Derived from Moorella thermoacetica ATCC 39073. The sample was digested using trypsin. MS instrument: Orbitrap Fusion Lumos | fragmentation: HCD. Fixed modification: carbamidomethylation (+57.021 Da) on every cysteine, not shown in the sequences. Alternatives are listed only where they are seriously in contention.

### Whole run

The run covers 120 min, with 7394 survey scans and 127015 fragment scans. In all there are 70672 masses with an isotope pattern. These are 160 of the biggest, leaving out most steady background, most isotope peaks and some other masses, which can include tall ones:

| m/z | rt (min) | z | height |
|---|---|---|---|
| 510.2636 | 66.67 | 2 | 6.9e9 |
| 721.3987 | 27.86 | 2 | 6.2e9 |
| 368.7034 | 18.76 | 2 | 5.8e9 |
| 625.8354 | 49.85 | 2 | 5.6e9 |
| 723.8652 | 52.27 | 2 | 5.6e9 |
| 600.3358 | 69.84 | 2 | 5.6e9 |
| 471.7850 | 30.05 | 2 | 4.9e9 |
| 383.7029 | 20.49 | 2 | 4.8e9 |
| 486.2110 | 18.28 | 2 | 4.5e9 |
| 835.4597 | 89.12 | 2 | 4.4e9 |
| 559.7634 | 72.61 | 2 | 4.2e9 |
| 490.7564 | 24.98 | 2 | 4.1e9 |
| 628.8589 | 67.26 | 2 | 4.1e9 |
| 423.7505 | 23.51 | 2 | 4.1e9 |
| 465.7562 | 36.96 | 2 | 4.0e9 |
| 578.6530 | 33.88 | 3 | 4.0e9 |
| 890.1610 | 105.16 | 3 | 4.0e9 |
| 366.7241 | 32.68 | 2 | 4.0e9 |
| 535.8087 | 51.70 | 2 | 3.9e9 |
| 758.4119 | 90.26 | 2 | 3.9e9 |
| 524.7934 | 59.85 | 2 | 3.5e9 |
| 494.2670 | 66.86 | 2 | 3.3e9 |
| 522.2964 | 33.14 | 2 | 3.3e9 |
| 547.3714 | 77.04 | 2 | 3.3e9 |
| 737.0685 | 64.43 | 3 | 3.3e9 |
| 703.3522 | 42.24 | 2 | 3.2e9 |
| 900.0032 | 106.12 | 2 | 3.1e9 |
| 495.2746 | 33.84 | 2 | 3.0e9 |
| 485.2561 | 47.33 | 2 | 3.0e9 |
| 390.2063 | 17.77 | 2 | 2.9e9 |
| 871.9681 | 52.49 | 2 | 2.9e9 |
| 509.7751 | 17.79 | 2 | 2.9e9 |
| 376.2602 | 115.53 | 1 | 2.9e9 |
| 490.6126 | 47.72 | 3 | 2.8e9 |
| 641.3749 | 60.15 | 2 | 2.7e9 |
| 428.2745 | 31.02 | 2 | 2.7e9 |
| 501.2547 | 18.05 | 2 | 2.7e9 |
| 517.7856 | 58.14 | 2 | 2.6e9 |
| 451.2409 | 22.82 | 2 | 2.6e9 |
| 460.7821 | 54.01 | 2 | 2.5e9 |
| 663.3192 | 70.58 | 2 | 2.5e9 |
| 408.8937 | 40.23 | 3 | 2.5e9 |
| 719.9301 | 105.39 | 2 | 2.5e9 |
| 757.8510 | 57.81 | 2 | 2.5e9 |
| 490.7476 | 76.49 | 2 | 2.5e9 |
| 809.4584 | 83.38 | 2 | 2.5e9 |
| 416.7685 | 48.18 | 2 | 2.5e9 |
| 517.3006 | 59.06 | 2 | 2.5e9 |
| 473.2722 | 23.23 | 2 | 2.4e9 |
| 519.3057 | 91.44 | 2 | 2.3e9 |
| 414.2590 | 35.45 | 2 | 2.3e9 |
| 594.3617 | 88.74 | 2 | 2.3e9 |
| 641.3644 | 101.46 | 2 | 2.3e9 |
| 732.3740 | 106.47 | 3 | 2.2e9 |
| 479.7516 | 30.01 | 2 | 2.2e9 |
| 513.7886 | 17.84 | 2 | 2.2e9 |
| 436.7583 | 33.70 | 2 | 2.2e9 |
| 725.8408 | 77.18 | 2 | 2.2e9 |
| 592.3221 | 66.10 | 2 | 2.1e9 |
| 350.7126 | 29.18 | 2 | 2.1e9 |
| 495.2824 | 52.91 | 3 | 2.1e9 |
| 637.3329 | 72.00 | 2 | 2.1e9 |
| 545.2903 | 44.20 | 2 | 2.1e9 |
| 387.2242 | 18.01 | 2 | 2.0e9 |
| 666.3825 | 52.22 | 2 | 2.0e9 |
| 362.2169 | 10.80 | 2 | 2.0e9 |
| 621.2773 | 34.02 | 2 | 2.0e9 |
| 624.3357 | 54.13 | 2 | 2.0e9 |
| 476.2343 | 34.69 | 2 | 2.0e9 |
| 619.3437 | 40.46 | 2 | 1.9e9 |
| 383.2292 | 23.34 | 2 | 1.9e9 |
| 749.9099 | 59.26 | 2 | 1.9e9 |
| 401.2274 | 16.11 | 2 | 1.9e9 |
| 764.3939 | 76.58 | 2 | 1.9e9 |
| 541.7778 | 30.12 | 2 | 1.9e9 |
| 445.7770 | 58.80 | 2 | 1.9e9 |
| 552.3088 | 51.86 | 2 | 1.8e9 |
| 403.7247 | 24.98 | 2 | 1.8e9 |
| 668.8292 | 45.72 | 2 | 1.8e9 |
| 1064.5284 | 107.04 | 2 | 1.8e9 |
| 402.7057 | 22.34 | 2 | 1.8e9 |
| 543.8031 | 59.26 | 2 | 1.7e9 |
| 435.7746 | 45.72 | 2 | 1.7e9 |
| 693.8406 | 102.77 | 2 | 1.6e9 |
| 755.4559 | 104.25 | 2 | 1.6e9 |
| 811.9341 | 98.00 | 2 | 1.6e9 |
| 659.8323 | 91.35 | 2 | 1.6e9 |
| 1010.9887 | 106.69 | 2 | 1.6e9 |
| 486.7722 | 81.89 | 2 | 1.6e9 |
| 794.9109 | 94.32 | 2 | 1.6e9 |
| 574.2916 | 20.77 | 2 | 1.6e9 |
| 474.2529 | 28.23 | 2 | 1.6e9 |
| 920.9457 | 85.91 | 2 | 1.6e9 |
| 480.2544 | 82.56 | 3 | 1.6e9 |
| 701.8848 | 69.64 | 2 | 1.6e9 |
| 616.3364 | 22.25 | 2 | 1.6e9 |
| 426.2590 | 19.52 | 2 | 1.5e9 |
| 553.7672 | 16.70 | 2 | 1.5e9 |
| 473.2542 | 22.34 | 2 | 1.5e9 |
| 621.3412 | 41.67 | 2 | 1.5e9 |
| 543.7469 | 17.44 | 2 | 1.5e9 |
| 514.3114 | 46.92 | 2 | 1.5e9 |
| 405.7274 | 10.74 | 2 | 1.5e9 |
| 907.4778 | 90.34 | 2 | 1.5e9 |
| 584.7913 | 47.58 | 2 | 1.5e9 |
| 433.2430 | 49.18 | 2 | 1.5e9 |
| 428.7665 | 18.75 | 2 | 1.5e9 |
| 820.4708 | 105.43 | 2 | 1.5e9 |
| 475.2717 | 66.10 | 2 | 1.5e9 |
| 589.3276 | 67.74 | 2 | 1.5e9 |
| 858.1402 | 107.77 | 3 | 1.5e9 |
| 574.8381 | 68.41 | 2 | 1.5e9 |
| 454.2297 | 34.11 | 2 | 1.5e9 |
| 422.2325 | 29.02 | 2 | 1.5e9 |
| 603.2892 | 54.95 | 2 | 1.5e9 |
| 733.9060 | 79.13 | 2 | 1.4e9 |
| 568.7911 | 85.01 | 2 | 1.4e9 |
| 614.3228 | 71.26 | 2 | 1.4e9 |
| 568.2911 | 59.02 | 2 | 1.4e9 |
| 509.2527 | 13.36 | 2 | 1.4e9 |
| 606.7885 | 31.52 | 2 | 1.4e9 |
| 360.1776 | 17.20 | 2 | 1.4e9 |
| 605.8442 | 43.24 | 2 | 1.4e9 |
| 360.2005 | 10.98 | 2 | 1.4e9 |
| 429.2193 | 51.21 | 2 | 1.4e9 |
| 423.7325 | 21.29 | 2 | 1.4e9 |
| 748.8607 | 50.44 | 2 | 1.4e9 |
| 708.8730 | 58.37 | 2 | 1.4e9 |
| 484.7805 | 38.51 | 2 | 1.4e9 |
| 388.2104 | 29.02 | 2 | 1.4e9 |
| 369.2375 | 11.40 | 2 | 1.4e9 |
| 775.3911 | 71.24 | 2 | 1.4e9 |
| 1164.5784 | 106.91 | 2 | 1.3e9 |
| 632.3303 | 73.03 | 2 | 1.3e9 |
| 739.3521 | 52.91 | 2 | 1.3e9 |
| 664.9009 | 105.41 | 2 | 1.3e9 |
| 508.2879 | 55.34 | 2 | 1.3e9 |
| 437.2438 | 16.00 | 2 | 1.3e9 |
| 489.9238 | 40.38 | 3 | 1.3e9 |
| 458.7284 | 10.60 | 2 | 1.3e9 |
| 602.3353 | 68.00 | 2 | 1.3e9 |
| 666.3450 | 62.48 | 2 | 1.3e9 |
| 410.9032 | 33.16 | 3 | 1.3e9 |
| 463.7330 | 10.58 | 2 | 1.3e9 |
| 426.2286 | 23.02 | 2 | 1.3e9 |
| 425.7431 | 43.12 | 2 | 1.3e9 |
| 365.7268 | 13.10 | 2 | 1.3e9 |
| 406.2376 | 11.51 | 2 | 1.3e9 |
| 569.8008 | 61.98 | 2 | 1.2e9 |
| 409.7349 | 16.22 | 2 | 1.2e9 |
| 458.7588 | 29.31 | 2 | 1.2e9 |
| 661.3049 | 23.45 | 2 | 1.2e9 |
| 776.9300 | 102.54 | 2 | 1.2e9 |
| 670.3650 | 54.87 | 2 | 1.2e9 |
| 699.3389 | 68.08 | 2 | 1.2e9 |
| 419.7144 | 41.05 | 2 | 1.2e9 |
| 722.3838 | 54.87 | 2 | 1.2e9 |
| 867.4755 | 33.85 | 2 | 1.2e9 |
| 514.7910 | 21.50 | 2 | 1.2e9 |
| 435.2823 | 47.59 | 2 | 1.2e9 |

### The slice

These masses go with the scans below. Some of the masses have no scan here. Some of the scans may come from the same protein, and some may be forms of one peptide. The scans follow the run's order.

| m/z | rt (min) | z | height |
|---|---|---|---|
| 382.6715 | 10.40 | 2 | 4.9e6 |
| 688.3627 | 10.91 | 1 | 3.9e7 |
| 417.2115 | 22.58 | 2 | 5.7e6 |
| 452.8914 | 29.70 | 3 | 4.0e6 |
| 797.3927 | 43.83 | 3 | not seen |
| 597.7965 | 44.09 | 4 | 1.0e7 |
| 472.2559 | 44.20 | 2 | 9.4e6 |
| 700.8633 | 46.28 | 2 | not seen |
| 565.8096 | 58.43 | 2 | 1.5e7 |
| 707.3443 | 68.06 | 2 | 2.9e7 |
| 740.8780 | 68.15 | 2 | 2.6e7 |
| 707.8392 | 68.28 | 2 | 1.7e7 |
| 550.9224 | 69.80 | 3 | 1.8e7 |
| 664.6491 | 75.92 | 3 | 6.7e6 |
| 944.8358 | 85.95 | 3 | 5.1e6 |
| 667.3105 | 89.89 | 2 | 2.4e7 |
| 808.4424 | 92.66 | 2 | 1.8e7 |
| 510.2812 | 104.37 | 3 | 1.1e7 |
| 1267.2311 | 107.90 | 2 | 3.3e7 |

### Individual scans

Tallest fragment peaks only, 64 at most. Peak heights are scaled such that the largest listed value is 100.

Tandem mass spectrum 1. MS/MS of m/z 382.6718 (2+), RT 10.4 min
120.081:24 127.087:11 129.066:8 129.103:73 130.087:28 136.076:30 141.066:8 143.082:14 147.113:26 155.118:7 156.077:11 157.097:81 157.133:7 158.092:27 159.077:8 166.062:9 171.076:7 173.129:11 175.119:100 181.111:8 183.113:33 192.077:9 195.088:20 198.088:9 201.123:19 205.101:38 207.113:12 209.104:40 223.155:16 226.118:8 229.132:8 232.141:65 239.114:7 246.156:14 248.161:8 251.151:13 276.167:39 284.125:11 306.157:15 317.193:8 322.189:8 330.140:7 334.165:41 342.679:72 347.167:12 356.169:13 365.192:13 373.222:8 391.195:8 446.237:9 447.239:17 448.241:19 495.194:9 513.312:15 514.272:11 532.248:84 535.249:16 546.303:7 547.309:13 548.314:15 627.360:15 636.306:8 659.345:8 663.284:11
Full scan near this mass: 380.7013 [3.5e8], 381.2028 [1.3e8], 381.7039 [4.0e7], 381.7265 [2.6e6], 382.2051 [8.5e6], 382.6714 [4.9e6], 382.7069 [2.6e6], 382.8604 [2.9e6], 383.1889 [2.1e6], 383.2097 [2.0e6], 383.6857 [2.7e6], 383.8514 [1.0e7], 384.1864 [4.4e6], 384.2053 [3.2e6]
Rank 1: TMGQDGR
Certainty: 98%
Could also be: none in contention
Source protein: Glycosyl transferase, group 1 (Moth_1365, Q2RIR1)
Assigned peaks:
- 175.119: y(1)+
- 532.248: y(5)+
- 232.141: y(2)+
- 205.101: a(2)+
- 158.092: y(1)-NH3+
- 347.167: y(3)+
- 663.284: y(6)+
- 330.140: y(3)-NH3+

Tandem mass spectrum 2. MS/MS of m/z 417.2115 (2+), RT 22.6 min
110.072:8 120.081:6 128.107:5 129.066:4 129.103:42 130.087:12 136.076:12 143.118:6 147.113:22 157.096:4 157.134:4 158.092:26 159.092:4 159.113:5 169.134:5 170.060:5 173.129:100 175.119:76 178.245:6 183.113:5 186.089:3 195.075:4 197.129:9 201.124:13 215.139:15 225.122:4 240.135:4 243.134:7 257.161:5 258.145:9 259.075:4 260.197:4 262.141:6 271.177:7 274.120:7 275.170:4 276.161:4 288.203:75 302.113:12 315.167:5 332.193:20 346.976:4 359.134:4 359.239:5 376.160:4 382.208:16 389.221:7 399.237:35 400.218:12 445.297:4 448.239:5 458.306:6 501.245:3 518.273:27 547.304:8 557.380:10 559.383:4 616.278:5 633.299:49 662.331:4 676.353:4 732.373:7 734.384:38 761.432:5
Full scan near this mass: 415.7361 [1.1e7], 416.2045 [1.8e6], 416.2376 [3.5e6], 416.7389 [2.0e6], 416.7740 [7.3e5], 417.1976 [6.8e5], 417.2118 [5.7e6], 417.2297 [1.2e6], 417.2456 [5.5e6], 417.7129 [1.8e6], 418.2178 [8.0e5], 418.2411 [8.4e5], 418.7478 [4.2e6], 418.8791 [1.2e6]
Rank 1: TVDWGQK
Certainty: 99%
Could also be: none in contention
Source protein: Glycosyl transferase, group 1 (Moth_1365, Q2RIR1)
Assigned peaks:
- 173.129: a(2)+
- 633.299: y(5)+
- 129.103: y(1)-H2O+
- 518.273: y(4)+
- 147.113: y(1)+
- 332.193: y(3)+
- 201.124: b(2)+
- 130.087: y(1)-NH3+
- 258.145: y(2)-NH3+
- 732.373: y(6)+
- 315.167: y(3)-NH3+
- 183.113: b(2)-H2O+
- 616.278: y(5)-NH3+
- 257.161: y(2)-H2O+
- 275.170: y(2)+
- 359.134: int DWG
- 159.092: imm. W
- 501.245: y(4)-NH3+

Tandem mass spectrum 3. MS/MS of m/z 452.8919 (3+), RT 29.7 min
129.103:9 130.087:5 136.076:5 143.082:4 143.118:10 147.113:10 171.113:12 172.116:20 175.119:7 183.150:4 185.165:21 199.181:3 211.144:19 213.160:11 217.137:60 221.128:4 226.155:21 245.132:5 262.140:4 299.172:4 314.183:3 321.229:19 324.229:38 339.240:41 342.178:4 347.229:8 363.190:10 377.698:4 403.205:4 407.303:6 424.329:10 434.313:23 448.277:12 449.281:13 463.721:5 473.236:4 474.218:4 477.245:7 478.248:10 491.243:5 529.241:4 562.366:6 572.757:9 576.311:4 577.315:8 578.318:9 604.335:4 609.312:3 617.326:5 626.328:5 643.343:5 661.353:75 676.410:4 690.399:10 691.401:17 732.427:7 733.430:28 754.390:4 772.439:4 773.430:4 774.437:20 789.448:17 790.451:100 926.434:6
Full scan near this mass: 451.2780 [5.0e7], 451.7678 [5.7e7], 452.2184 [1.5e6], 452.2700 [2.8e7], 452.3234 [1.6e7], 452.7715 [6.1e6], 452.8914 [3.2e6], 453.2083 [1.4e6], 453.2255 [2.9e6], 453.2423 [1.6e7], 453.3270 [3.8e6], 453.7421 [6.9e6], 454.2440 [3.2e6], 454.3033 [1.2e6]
Rank 1: LVSMGDHEELAR
Certainty: 80%
Could also be: none in contention
Source protein: Glycosyl transferase, group 1 (Moth_1365, Q2RIR1), if the peptide is right
Assigned peaks:
- 185.165: a(2)+
- 213.160: b(2)+
- 572.757: y(10)++
- 175.119: y(1)+
- 926.434: y(8)+
- 463.721: y(8)++
- 617.326: y(5)+
- 754.390: y(6)+
- 377.698: y(6)++
- 529.241: y(9)++

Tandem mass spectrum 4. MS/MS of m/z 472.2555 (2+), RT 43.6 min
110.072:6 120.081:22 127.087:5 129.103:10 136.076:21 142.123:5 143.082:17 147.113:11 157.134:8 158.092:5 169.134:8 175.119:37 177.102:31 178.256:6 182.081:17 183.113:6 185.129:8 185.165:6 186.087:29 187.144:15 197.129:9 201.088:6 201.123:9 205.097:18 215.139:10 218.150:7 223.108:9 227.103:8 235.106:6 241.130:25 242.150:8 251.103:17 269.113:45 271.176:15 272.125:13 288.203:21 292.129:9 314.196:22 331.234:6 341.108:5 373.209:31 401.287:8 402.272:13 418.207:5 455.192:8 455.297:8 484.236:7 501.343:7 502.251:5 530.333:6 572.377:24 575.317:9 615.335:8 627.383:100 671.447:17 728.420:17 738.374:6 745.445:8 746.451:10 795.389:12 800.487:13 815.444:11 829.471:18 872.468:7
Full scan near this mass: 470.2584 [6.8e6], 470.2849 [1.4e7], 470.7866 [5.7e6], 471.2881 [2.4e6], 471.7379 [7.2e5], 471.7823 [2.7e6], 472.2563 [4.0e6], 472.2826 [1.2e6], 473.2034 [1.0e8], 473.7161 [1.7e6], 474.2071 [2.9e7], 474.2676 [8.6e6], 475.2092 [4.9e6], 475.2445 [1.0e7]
Rank 1: AGGMPEIIR
Certainty: 99%
Could also be: none in contention
Source protein: Glycosyl transferase, group 1 (Moth_1365, Q2RIR1)
Assigned peaks:
- 627.383: y(5)+
- 175.119: y(1)+
- 186.087: b(3)+
- 314.196: y(5)++
- 288.203: y(2)+
- 271.176: y(2)-NH3+
- 815.444: y(7)+
- 401.287: y(3)+
- 872.468: y(8)+
- 530.333: y(4)+
- 158.092: a(3)+

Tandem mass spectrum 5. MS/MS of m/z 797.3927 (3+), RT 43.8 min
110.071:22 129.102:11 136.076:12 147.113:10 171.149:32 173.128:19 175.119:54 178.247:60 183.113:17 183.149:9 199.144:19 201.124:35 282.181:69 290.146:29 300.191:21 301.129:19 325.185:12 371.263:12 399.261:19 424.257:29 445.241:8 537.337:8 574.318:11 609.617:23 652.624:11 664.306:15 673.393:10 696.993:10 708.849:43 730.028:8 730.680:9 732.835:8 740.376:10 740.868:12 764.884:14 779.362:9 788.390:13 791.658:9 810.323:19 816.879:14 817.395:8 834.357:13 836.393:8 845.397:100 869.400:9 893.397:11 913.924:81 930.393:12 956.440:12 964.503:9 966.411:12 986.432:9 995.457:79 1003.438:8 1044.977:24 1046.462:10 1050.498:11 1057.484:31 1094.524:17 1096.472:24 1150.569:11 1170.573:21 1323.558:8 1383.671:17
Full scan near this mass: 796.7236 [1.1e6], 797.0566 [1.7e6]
Rank 1: VTVVYHGTDTNTFRPPSPEDR picked at isotope +2
Certainty: 90%
Could also be: none in contention
Source protein: Glycosyl transferase, group 1 (Moth_1365, Q2RIR1)
Assigned peaks:
- 845.397: y(15)++
- 913.924: y(16)++
- 995.457: y(17)++
- 282.181: b(3)-H2O+
- 175.119: y(1)+
- 708.849: y(12)++
- 201.124: b(2)+
- 171.149: int VV-CO
- 290.146: y(2)+
- 110.071: imm. H
- 300.191: b(3)+
- 199.144: int VV
- 173.128: a(2)+
- 301.129: int YH
- 399.261: b(4)+
- 1094.524: y(19)++
- 183.113: b(2)-H2O+
- 816.879: y(14)++
- 371.263: a(4)+
- 136.076: imm. Y
- 696.993: y(18)+++
- 779.362: y(7)-H2O+
- 836.393: y(15)-H2O++

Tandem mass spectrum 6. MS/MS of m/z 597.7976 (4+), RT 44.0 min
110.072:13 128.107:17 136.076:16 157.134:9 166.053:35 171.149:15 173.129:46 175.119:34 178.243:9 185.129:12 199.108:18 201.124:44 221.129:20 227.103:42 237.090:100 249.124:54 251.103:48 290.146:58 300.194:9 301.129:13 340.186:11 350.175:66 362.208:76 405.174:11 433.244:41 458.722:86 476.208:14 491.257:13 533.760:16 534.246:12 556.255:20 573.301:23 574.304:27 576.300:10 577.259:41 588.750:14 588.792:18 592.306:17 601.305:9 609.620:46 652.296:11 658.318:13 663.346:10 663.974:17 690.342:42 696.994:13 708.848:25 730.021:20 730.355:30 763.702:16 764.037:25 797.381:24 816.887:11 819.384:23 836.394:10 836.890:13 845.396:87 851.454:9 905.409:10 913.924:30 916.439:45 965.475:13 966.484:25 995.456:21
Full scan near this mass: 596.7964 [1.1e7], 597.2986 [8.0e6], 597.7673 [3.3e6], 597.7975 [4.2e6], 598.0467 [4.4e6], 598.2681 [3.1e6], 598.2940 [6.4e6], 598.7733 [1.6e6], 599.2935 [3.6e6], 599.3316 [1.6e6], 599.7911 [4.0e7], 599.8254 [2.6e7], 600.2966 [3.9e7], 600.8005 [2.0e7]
Rank 1: VTVVYHGTDTNTFRPPSPEDR
Certainty: 99%
Could also be: none in contention
Source protein: Glycosyl transferase, group 1 (Moth_1365, Q2RIR1)
Assigned peaks:
- 845.396: y(15)++
- 362.208: int VVY
- 290.146: y(2)+
- 609.620: y(16)+++
- 173.129: a(2)+
- 201.124: b(2)+
- 175.119: y(1)+
- 913.924: y(16)++
- 730.355: y(19)+++ isotope
- 708.848: y(12)++
- 764.037: y(20)+++ isotope
- 797.381: y(7)+
- 995.456: y(17)++
- 730.021: y(19)+++
- 663.974: y(17)+++
- 136.076: imm. Y
- 763.702: y(20)+++
- 110.072: imm. H
- 658.318: y(11)++
- 836.890: y(15)-NH3++
- 696.994: y(18)+++
- 816.887: y(14)++
- 905.409: y(16)-NH3++
- 601.305: y(10)++
- 300.194: b(3)+
Likely also present: DYPEITADDR, 2+, precursor 597.77. Ions: y(3)+ 405.174, y(4)+ 476.208, y(5)+ 577.259, y(6)+ 690.342, y(7)+ 819.384, y(8)+ 916.439

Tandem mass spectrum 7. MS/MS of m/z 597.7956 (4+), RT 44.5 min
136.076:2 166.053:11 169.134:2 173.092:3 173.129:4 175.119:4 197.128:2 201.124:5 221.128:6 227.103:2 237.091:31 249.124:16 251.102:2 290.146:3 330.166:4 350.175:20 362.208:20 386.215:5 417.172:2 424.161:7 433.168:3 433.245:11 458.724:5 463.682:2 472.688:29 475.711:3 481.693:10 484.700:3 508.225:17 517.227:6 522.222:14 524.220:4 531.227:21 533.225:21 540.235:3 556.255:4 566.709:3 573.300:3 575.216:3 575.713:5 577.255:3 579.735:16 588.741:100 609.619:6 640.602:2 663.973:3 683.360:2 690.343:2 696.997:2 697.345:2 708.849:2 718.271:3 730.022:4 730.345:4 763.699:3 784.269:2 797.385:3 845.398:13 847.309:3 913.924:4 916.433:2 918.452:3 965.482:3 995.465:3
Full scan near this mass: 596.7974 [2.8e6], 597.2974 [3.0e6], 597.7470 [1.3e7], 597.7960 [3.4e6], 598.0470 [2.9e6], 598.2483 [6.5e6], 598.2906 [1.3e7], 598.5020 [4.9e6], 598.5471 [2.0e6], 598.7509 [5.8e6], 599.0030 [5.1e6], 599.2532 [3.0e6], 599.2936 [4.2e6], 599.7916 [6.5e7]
Same precursor as scan 6. The peaks in common include that scan's y(15)++, y(16)++, y(16)+++, y(17)++, y(17)+++, y(18)+++, y(19)+++ and y(20)+++.
Rank 1: VTVVYHGTDTNTFRPPSPEDR
Certainty: 90%
Could also be: none in contention
Source protein: Glycosyl transferase, group 1 (Moth_1365, Q2RIR1)
Assigned peaks:
- 845.398: y(15)++
- 609.619: y(16)+++
- 201.124: b(2)+
- 913.924: y(16)++
- 175.119: y(1)+
- 173.129: a(2)+
- 730.022: y(19)+++
- 763.699: y(20)+++
- 995.465: y(17)++
- 663.973: y(17)+++
- 797.385: y(7)+
- 290.146: y(2)+
- 708.849: y(12)++
- 696.997: y(18)+++
- 136.076: imm. Y

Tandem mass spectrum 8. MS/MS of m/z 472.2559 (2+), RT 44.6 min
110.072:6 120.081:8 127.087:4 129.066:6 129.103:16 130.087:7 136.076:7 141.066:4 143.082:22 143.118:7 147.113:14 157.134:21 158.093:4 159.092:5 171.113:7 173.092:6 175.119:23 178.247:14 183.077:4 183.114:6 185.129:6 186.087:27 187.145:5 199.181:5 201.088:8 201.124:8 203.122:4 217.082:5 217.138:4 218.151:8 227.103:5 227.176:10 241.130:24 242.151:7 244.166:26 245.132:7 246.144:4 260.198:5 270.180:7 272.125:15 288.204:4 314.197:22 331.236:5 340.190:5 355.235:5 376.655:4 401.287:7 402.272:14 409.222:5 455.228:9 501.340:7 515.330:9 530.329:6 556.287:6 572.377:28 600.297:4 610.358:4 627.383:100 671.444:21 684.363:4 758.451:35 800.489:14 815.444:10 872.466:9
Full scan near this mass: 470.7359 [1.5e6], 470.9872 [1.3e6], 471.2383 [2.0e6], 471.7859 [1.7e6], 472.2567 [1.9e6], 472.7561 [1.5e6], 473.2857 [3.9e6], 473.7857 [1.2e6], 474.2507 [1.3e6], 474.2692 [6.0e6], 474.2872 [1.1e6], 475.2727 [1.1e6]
Same precursor as scan 4. Recurring here: that scan's y(1)+, y(2)+, y(3)+, y(4)+, y(5)+, y(5)++, y(7)+ and y(8)+.
Rank 1: AGGMPEIIR
Certainty: 99%
Could also be: none in contention
Source protein: Glycosyl transferase, group 1 (Moth_1365, Q2RIR1)
Assigned peaks:
- 627.383: y(5)+
- 186.087: b(3)+
- 175.119: y(1)+
- 314.197: y(5)++
- 815.444: y(7)+
- 872.466: y(8)+
- 401.287: y(3)+
- 530.329: y(4)+
- 129.066: b(2)+
- 340.190: int PEI
- 158.093: a(3)+
- 610.358: y(5)-NH3+
- 288.204: y(2)+

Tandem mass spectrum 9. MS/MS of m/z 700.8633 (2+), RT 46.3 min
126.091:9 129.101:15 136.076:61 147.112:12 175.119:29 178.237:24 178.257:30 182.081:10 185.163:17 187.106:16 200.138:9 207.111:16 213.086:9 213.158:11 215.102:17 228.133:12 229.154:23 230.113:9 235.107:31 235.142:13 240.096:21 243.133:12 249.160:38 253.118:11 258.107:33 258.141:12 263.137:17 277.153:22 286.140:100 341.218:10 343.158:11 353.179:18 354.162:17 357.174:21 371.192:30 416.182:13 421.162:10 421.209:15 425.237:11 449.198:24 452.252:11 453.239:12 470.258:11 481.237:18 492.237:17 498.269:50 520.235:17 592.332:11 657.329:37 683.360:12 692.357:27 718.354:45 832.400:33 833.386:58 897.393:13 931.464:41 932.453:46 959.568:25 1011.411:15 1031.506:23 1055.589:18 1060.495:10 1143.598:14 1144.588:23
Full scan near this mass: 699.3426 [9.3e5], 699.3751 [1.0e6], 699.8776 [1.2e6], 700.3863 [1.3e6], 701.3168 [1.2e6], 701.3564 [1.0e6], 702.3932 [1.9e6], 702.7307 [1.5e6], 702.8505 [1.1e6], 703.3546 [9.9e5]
Rank 1: QELVVNGYPPER
Certainty: 99%
Could also be: none in contention
Source protein: Glycosyl transferase, group 1 (Moth_1365, Q2RIR1)
Assigned peaks:
- 136.076: imm. Y
- 498.269: y(4)+
- 718.354: y(6)+
- 931.464: y(8)+
- 258.107: b(2)+
- 832.400: y(7)+
- 371.192: b(3)+
- 175.119: y(1)+
- 692.357: prec-NH3++
- 240.096: b(2)-H2O+
- 481.237: y(4)-NH3+
- 353.179: b(3)-H2O+
- 354.162: b(3)-NH3+
- 1143.598: y(10)+
- 453.239: b(4)-NH3+
- 683.360: b(6)+
- 470.258: b(4)+
- 452.252: b(4)-H2O+
- 230.113: a(2)+

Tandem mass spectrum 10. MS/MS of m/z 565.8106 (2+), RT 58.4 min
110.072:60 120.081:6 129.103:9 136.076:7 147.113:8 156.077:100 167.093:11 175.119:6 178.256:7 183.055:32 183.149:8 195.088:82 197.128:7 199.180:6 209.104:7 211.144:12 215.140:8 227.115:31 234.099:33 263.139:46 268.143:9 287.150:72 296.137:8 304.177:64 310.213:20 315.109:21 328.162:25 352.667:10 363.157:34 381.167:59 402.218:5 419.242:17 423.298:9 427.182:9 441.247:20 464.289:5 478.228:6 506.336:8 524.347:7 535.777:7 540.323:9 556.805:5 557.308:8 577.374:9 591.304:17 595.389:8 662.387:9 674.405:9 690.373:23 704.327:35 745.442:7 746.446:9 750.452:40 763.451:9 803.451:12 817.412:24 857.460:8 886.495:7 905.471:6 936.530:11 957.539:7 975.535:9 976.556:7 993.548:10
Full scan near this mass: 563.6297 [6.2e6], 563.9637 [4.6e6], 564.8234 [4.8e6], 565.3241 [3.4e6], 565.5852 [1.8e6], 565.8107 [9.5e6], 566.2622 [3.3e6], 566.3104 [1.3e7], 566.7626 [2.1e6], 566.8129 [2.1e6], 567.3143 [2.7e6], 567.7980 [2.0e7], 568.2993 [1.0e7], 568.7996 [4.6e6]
Rank 1: HGWPLVLTAH
Certainty: 99%
Could also be: none in contention
Source protein: Glycosyl transferase, group 1 (Moth_1365, Q2RIR1)
Assigned peaks:
- 156.077: y(1)+
- 195.088: b(2)+
- 287.150: b(5)-H2O++
- 110.072: imm. H
- 381.167: b(3)+
- 750.452: y(7)+
- 363.157: b(3)-H2O+
- 227.115: y(2)+
- 328.162: y(3)+
- 690.373: b(6)+
- 310.213: int PLV
- 441.247: y(4)+
- 591.304: b(5)+
- 803.451: b(7)+
- 211.144: int PL
- 936.530: y(8)+
- 167.093: a(2)+
- 993.548: y(9)+
- 423.298: int PLVL
- 975.535: b(9)+
- 215.140: int LT
- 183.149: int PL-CO
- 524.347: int PLVLT
- 957.539: b(9)-H2O+
- 197.128: int LT-H2O
- 886.495: b(8)-H2O+
- 209.104: y(2)-H2O+
- 556.805: prec-H2O++

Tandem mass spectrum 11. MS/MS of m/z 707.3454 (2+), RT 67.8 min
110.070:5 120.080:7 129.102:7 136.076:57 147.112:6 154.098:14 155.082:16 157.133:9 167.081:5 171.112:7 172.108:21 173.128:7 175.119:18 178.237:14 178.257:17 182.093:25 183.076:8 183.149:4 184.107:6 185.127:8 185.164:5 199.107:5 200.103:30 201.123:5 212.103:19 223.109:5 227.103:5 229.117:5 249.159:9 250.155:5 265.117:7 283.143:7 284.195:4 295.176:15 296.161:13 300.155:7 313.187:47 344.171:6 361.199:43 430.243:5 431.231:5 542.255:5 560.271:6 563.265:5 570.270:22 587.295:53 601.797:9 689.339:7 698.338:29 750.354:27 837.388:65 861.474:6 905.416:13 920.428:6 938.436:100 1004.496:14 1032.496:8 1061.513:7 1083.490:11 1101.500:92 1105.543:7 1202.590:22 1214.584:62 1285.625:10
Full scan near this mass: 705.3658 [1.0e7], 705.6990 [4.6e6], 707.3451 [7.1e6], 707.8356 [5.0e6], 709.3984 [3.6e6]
Rank 1: QALYTSYPEWR
Certainty: 99%
Could also be: none in contention
Source protein: Glycosyl transferase, group 1 (Moth_1365, Q2RIR1)
Assigned peaks:
- 938.436: y(7)+
- 1101.500: y(8)+
- 837.388: y(6)+
- 1214.584: y(9)+
- 136.076: imm. Y
- 587.295: y(4)+
- 313.187: b(3)+
- 361.199: y(2)+
- 200.103: b(2)+
- 698.338: prec-H2O++
- 750.354: y(5)+
- 182.093: b(2)-H2O+
- 570.270: y(4)-NH3+
- 172.108: a(2)+
- 175.119: y(1)+
- 295.176: b(3)-H2O+
- 296.161: b(3)-NH3+
- 1083.490: y(8)-H2O+
- 1285.625: y(10)+
- 157.133: int AL-CO
- 185.127: int AL
- 183.076: b(2)-NH3+
- 265.117: int YT
- 920.428: y(7)-H2O+
- 344.171: y(2)-NH3+
- 560.271: b(5)-NH3+
- 199.107: int PE-CO
- 227.103: int PE

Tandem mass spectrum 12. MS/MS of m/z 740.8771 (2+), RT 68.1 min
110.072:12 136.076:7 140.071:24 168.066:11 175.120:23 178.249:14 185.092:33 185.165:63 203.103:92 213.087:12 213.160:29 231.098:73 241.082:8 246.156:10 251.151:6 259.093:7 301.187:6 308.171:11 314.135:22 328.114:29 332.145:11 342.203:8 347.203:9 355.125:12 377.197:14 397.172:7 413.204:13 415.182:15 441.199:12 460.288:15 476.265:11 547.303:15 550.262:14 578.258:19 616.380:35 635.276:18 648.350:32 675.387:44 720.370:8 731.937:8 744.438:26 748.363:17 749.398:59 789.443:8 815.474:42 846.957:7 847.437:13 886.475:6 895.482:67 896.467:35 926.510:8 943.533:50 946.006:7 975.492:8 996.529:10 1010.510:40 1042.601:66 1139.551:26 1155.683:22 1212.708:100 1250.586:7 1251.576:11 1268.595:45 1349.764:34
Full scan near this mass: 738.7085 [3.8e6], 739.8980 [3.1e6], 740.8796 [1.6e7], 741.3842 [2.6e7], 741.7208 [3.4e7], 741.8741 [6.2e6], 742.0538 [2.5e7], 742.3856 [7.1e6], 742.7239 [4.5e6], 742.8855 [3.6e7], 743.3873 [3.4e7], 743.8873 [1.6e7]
Rank 1: LVEENFTTAVMAR
Certainty: 99%
Could also be: none in contention
Source protein: Glycosyl transferase, group 1 (Moth_1365, Q2RIR1)
Assigned peaks:
- 185.165: a(2)+
- 749.398: y(7)+
- 1268.595: y(11)+
- 1010.510: y(9)+
- 896.467: y(8)+
- 648.350: y(6)+
- 213.160: b(2)+
- 1139.551: y(10)+
- 175.120: y(1)+
- 547.303: y(5)+
- 377.197: y(3)+
- 1251.576: y(11)-NH3+
- 476.265: y(4)+
- 246.156: y(2)+
- 342.203: b(3)+
- 1250.586: y(11)-H2O+
Likely also present: TETTPDDIHGIVQAQGVLTAR, 3+, precursor 741.39. Ions: b(2)+ 231.098, b(3)+ 332.145, y(3)+ 347.203, y(4)+ 460.288, y(6)+ 616.380, y(7)+ 744.438, y(8)+ 815.474, y(9)+ 943.533, y(10)+ 1042.601, y(11)+ 1155.683, y(12)+ 1212.708, y(13)+ 1349.764

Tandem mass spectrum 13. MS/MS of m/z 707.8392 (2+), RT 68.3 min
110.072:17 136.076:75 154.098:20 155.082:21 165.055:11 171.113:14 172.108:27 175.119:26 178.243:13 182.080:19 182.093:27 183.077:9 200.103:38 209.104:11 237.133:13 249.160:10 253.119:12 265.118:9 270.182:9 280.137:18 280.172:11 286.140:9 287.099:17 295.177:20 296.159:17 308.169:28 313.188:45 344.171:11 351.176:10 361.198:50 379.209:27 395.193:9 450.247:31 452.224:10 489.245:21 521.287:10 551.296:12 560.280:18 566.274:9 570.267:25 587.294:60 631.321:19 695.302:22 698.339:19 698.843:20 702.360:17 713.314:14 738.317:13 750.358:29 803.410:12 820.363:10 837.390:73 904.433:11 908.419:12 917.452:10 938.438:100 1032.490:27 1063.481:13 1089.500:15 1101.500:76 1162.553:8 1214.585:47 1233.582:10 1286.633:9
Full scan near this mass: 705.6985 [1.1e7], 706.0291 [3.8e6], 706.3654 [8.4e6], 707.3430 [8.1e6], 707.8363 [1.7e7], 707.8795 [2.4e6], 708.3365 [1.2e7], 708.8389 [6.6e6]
Rank 1: QALYTSYPEWR picked at isotope +1
Certainty: 90%
Could also be: none in contention
Source protein: Glycosyl transferase, group 1 (Moth_1365, Q2RIR1)
Assigned peaks:
- 938.438: y(7)+
- 1101.500: y(8)+
- 136.076: imm. Y
- 837.390: y(6)+
- 587.294: y(4)+
- 361.198: y(2)+
- 1214.585: y(9)+
- 313.188: b(3)+
- 200.103: b(2)+
- 750.358: y(5)+
- 172.108: a(2)+
- 182.093: b(2)-H2O+
- 175.119: y(1)+
- 570.267: y(4)-NH3+
- 295.177: b(3)-H2O+
- 698.843: prec-H2O++ isotope
- 698.339: prec-H2O++
- 296.159: b(3)-NH3+
- 344.171: y(2)-NH3+
- 820.363: y(6)-NH3+
- 265.118: int YT
- 183.077: b(2)-NH3+

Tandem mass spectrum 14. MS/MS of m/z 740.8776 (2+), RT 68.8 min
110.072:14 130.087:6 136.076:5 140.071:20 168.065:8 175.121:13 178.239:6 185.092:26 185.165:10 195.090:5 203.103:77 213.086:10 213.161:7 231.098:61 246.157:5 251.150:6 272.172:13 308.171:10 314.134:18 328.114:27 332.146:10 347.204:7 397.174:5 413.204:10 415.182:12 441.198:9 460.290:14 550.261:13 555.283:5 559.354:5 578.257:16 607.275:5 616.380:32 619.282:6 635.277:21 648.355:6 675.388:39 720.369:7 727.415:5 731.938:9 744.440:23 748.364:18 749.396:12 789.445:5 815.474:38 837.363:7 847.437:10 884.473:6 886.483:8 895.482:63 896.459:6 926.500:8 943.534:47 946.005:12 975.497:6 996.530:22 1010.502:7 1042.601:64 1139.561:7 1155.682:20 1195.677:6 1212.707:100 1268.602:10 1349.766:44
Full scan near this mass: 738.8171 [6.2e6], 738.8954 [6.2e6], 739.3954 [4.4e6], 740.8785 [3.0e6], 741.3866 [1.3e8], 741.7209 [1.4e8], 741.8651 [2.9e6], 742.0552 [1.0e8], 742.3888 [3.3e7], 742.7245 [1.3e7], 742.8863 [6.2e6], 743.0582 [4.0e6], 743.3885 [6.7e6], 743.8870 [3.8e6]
Same precursor as scan 12. Shared peaks include scan 12's y(1)+, y(2)+, y(6)+, y(7)+, y(8)+, y(9)+, y(10)+ and y(11)+.
Rank 1: LVEENFTTAVMAR
Certainty: 90%
Could also be: none in contention
Source protein: Glycosyl transferase, group 1 (Moth_1365, Q2RIR1)
Assigned peaks:
- 175.121: y(1)+
- 749.396: y(7)+
- 1268.602: y(11)+
- 185.165: a(2)+
- 1139.561: y(10)+
- 1010.502: y(9)+
- 213.161: b(2)+
- 896.459: y(8)+
- 648.355: y(6)+
- 246.157: y(2)+
Likely also present: TETTPDDIHGIVQAQGVLTAR, 3+, precursor 741.39. Ions: b(2)+ 231.098, b(3)+ 332.146, y(3)+ 347.204, y(4)+ 460.290, y(6)+ 616.380, y(7)+ 744.440, y(8)+ 815.474, y(9)+ 943.534, y(10)+ 1042.601, y(11)+ 1155.682, y(12)+ 1212.707, y(13)+ 1349.766

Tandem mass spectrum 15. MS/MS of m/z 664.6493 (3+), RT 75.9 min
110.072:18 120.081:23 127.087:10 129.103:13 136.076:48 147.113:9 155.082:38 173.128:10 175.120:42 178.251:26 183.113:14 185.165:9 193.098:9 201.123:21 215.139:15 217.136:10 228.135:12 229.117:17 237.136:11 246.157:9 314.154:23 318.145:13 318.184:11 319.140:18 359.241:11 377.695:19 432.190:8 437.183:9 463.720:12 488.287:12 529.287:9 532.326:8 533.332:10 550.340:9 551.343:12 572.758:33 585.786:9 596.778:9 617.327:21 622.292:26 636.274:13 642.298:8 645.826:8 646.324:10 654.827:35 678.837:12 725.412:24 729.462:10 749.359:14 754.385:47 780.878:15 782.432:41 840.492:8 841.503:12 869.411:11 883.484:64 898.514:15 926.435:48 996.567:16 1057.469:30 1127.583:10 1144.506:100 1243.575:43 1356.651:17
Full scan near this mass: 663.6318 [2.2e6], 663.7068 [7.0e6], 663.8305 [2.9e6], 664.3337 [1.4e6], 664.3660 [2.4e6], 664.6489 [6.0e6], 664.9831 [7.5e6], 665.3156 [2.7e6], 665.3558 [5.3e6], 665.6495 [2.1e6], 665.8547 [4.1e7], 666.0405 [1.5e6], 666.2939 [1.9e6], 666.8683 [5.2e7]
Rank 1: PGYNGFLVSMGDHEELAR
Certainty: 99%
Could also be: none in contention
Source protein: Glycosyl transferase, group 1 (Moth_1365, Q2RIR1)
Assigned peaks:
- 1144.506: y(10)+
- 926.435: y(8)+
- 136.076: imm. Y
- 754.385: y(6)+
- 1243.575: y(11)+
- 175.120: y(1)+
- 155.082: b(2)+
- 572.758: y(10)++
- 1057.469: y(9)+
- 622.292: y(11)++
- 120.081: imm. F
- 617.327: y(5)+
- 377.695: y(6)++
- 110.072: imm. H
- 319.140: int NGF
- 1356.651: y(12)+
- 780.878: y(14)++
- 749.359: b(7)+
- 318.145: b(3)+
- 636.274: b(6)+
- 678.837: y(12)++
- 488.287: y(4)+
- 463.720: y(8)++
- 869.411: y(7)+
- 359.241: y(3)+
- 318.184: int GFL
- 127.087: a(2)+
- 246.157: y(2)+
- 432.190: b(4)+

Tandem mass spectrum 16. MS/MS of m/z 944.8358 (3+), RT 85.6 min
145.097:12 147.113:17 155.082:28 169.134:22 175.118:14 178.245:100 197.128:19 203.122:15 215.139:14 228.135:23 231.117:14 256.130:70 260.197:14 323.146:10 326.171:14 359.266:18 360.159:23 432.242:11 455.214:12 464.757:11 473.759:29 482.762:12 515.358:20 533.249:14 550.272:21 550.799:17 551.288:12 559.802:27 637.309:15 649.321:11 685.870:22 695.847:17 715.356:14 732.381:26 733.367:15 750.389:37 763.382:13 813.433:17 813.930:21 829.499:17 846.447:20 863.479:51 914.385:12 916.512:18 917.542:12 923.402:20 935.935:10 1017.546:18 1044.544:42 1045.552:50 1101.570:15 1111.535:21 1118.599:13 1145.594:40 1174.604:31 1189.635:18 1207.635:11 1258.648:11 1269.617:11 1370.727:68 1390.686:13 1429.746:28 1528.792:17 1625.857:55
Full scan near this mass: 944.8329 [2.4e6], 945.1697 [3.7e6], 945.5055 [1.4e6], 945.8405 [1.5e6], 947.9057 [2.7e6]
Rank 1: QGHQVSLLTATAPGTPVEESWQGVVIK
Certainty: 99%
Could also be: none in contention
Source protein: Glycosyl transferase, group 1 (Moth_1365, Q2RIR1)
Assigned peaks:
- 256.130: int PGT
- 1370.727: y(12)+
- 1625.857: y(15)+
- 863.479: b(8)+
- 1045.552: y(9)+
- 750.389: b(7)+
- 1174.604: y(10)+
- 473.759: b(9)-H2O++
- 155.082: int PG
- 559.802: b(11)-H2O++
- 732.381: b(7)-H2O+
- 228.135: int QV
- 169.134: int PV-CO
- 685.870: y(12)++
- 813.930: y(15)++ isotope
- 550.272: b(5)+
- 846.447: b(8)-NH3+
- 515.358: y(5)+
- 197.128: int PV
- 1189.635: b(12)-H2O+
- 1017.546: b(10)-H2O+
- 359.266: y(3)+
- 916.512: y(8)+
- 1528.792: y(14)+
- 147.113: y(1)+
- 829.499: y(7)+
- 813.433: y(15)++
- 637.309: b(6)+
- 733.367: b(7)-NH3+
- 260.197: y(2)+
- 533.249: b(5)-NH3+
- 215.139: int LT
- 326.171: int PVE
- 1118.599: b(11)-H2O+
- 455.214: int PVEE
- 482.762: b(9)++
- 1207.635: b(12)+
- 432.242: b(8)++
- 323.146: b(3)+

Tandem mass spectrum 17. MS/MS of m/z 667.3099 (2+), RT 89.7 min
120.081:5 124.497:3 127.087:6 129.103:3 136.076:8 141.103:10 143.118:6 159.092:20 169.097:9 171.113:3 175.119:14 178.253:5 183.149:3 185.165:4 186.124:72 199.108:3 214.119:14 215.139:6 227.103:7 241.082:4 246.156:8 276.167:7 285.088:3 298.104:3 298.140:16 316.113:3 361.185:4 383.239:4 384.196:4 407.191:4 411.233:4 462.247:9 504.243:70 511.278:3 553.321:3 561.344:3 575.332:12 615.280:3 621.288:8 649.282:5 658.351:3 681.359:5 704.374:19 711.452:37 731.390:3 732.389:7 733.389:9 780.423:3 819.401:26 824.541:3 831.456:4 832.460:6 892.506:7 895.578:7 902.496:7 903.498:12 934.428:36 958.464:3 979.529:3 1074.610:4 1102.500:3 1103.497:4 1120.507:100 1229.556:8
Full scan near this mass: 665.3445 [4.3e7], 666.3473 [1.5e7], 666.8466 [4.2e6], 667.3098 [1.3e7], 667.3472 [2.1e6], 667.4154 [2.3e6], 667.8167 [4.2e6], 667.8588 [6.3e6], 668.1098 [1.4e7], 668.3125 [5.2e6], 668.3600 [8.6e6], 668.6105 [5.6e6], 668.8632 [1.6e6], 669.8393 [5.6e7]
Rank 1: NVWDDELWTR
Certainty: 99%
Could also be: none in contention
Source protein: Glycosyl transferase, group 1 (Moth_1365, Q2RIR1)
Assigned peaks:
- 1120.507: y(8)+
- 186.124: a(2)+
- 934.428: y(7)+
- 819.401: y(6)+
- 159.092: imm. W
- 704.374: y(5)+
- 214.119: b(2)+
- 175.119: y(1)+
- 575.332: y(4)+
- 462.247: y(3)+
- 276.167: y(2)+
- 1102.500: y(8)-H2O+

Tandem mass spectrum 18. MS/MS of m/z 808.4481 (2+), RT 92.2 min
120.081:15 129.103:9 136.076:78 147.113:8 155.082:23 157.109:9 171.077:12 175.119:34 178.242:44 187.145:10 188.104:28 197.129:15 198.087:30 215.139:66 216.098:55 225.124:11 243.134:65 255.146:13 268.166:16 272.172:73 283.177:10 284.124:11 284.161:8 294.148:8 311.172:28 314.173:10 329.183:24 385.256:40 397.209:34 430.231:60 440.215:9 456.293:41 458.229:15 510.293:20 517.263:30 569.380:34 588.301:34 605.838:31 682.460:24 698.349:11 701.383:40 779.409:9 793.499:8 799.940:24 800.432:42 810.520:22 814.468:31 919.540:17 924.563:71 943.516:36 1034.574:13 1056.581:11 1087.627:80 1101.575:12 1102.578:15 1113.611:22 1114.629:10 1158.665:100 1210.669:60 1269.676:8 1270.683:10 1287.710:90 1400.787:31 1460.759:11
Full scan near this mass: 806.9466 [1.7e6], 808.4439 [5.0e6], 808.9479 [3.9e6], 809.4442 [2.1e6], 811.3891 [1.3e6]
Rank 1: NTLEAYNQLLALPR
Certainty: 99%
Could also be: none in contention
Source protein: Glycosyl transferase, group 1 (Moth_1365, Q2RIR1)
Assigned peaks:
- 1158.665: y(10)+
- 1287.710: y(11)+
- 1087.627: y(9)+
- 136.076: imm. Y
- 272.172: y(2)+
- 924.563: y(8)+
- 215.139: int TL
- 243.134: int LE
- 430.231: a(4)+
- 216.098: b(2)+
- 456.293: y(4)+
- 385.256: y(3)+
- 175.119: y(1)+
- 569.380: y(5)+
- 1400.787: y(12)+
- 198.087: b(2)-H2O+
- 188.104: a(2)+
- 311.172: b(3)-H2O+
- 329.183: b(3)+
- 682.460: y(6)+
- 799.940: prec-NH3++
- 810.520: y(7)+
- 458.229: b(4)+
- 197.129: int TL-H2O
- 255.146: y(2)-NH3+
- 225.124: int LE-H2O
- 314.173: int LEA
- 1270.683: y(11)-NH3+
- 187.145: int TL-CO
- 157.109: y(1)-H2O+
- 440.215: b(4)-H2O+
- 793.499: y(7)-NH3+

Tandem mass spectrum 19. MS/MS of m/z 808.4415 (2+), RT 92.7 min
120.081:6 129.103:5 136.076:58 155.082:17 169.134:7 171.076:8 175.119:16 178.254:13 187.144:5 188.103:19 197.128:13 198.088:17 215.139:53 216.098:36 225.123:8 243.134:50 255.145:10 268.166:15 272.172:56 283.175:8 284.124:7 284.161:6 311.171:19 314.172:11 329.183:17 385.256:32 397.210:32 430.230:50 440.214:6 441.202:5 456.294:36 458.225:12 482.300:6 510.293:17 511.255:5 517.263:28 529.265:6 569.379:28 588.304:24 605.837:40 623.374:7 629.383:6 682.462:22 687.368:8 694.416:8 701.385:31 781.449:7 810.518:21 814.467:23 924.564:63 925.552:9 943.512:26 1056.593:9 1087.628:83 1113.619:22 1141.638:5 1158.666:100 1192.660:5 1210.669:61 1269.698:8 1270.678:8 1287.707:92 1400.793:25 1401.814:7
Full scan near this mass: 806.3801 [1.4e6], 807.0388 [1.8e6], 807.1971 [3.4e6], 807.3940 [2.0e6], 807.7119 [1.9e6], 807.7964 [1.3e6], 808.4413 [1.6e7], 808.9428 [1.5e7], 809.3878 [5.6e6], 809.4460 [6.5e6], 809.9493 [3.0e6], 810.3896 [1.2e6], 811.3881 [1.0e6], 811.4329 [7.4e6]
Same precursor as scan 18. Shared peaks include that scan's y(5)+, y(6)+, y(7)+, y(8)+, y(9)+, y(10)+, y(11)+ and y(12)+.
Rank 1: NTLEAYNQLLALPR
Certainty: 99%
Could also be: none in contention
Source protein: Glycosyl transferase, group 1 (Moth_1365, Q2RIR1)
Assigned peaks:
- 1158.666: y(10)+
- 1287.707: y(11)+
- 1087.628: y(9)+
- 924.564: y(8)+
- 136.076: imm. Y
- 272.172: y(2)+
- 215.139: int TL
- 243.134: int LE
- 430.230: a(4)+
- 456.294: y(4)+
- 216.098: b(2)+
- 385.256: y(3)+
- 569.379: y(5)+
- 1400.793: y(12)+
- 682.462: y(6)+
- 810.518: y(7)+
- 188.103: a(2)+
- 311.171: b(3)-H2O+
- 329.183: b(3)+
- 198.088: b(2)-H2O+
- 175.119: y(1)+
- 197.128: int TL-H2O
- 458.225: b(4)+
- 314.172: int LEA
- 255.145: y(2)-NH3+
- 1269.698: y(11)-H2O+
- 225.123: int LE-H2O
- 1270.678: y(11)-NH3+
- 440.214: b(4)-H2O+
- 529.265: b(5)+
- 441.202: b(4)-NH3+
- 187.144: int TL-CO
- 511.255: b(5)-H2O+
- 1141.638: y(10)-NH3+

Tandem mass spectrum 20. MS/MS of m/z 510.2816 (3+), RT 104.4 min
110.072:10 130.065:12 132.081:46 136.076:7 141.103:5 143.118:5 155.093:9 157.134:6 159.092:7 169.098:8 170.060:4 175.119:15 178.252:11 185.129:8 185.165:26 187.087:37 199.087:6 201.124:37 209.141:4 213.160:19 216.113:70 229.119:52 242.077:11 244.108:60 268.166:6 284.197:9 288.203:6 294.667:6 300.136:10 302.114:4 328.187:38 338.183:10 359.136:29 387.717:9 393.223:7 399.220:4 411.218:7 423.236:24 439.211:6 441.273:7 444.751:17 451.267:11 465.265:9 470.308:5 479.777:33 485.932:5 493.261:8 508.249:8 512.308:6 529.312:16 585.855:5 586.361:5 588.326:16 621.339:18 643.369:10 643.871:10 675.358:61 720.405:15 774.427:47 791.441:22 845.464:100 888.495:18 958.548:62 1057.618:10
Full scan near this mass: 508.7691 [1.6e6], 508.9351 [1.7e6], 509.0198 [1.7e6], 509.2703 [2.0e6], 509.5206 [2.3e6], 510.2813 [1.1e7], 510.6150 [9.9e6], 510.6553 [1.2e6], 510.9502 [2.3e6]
Rank 1: GWDLVIAVSHYIR
Certainty: 99%
Could also be: none in contention
Source protein: Glycosyl transferase, group 1 (Moth_1365, Q2RIR1)
Assigned peaks:
- 845.464: y(7)+
- 216.113: a(2)+
- 958.548: y(8)+
- 675.358: y(5)+
- 244.108: b(2)+
- 229.119: int DL
- 774.427: y(6)+
- 328.187: int DLV
- 201.124: int DL-CO
- 479.777: y(8)++
- 359.136: b(3)+
- 185.165: int LV-CO
- 423.236: y(7)++
- 213.160: int LV
- 529.312: y(9)++
- 588.326: y(4)+
- 175.119: y(1)+
- 451.267: y(3)+
- 110.072: imm. H
- 338.183: y(5)++
- 643.871: y(11)++ isotope
- 1057.618: y(9)+
- 643.369: y(11)++
- 387.717: y(6)++
- 284.197: int VIA
- 185.129: int IA
- 159.092: imm. W
- 441.273: int DLVI
- 136.076: imm. Y
- 294.667: y(4)++
- 157.134: int IA-CO
- 288.203: y(2)+
- 586.361: y(10)++ isotope
- 585.855: y(10)++
- 302.114: int WD

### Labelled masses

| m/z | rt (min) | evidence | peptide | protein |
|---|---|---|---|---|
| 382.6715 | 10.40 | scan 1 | TMGQDGR | Glycosyl transferase, group 1 (Q2RIR1) |
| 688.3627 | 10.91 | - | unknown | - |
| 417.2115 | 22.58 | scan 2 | TVDWGQK | Glycosyl transferase, group 1 (Q2RIR1) |
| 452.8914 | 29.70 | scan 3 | LVSMGDHEELAR (uncertain) | Glycosyl transferase, group 1 (Q2RIR1), if the peptide is right |
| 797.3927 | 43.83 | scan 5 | VTVVYHGTDTNTFRPPSPEDR picked at isotope +2 | Glycosyl transferase, group 1 (Q2RIR1) |
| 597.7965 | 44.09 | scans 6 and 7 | VTVVYHGTDTNTFRPPSPEDR | Glycosyl transferase, group 1 (Q2RIR1) |
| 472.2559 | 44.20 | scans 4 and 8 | AGGMPEIIR | Glycosyl transferase, group 1 (Q2RIR1) |
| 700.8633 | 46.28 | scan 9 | QELVVNGYPPER | Glycosyl transferase, group 1 (Q2RIR1) |
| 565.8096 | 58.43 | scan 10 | HGWPLVLTAH | Glycosyl transferase, group 1 (Q2RIR1) |
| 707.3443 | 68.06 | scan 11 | QALYTSYPEWR | Glycosyl transferase, group 1 (Q2RIR1) |
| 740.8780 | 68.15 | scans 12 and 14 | LVEENFTTAVMAR | Glycosyl transferase, group 1 (Q2RIR1) |
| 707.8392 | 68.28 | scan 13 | QALYTSYPEWR picked at isotope +1 | Glycosyl transferase, group 1 (Q2RIR1) |
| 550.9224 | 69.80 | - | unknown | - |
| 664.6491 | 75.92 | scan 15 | PGYNGFLVSMGDHEELAR | Glycosyl transferase, group 1 (Q2RIR1) |
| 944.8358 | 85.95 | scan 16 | QGHQVSLLTATAPGTPVEESWQGVVIK | Glycosyl transferase, group 1 (Q2RIR1) |
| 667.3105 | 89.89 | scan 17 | NVWDDELWTR | Glycosyl transferase, group 1 (Q2RIR1) |
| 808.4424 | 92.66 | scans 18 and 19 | NTLEAYNQLLALPR | Glycosyl transferase, group 1 (Q2RIR1) |
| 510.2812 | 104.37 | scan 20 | GWDLVIAVSHYIR | Glycosyl transferase, group 1 (Q2RIR1) |
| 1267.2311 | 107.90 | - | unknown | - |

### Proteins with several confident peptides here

- Scans 1, 2, 4, 5, 6, 7, 8, 9, 10, 11, 12, 13, 14, 15, 16, 17, 18, 19 and 20: 13 peptides of Glycosyl transferase, group 1 (Moth_1365, Q2RIR1). These scans cover residues 31-57, 118-137, 144-200, 244-250, 320-346, 360-366 and 368-394 of its 396 residues. Scan 3 may belong here too.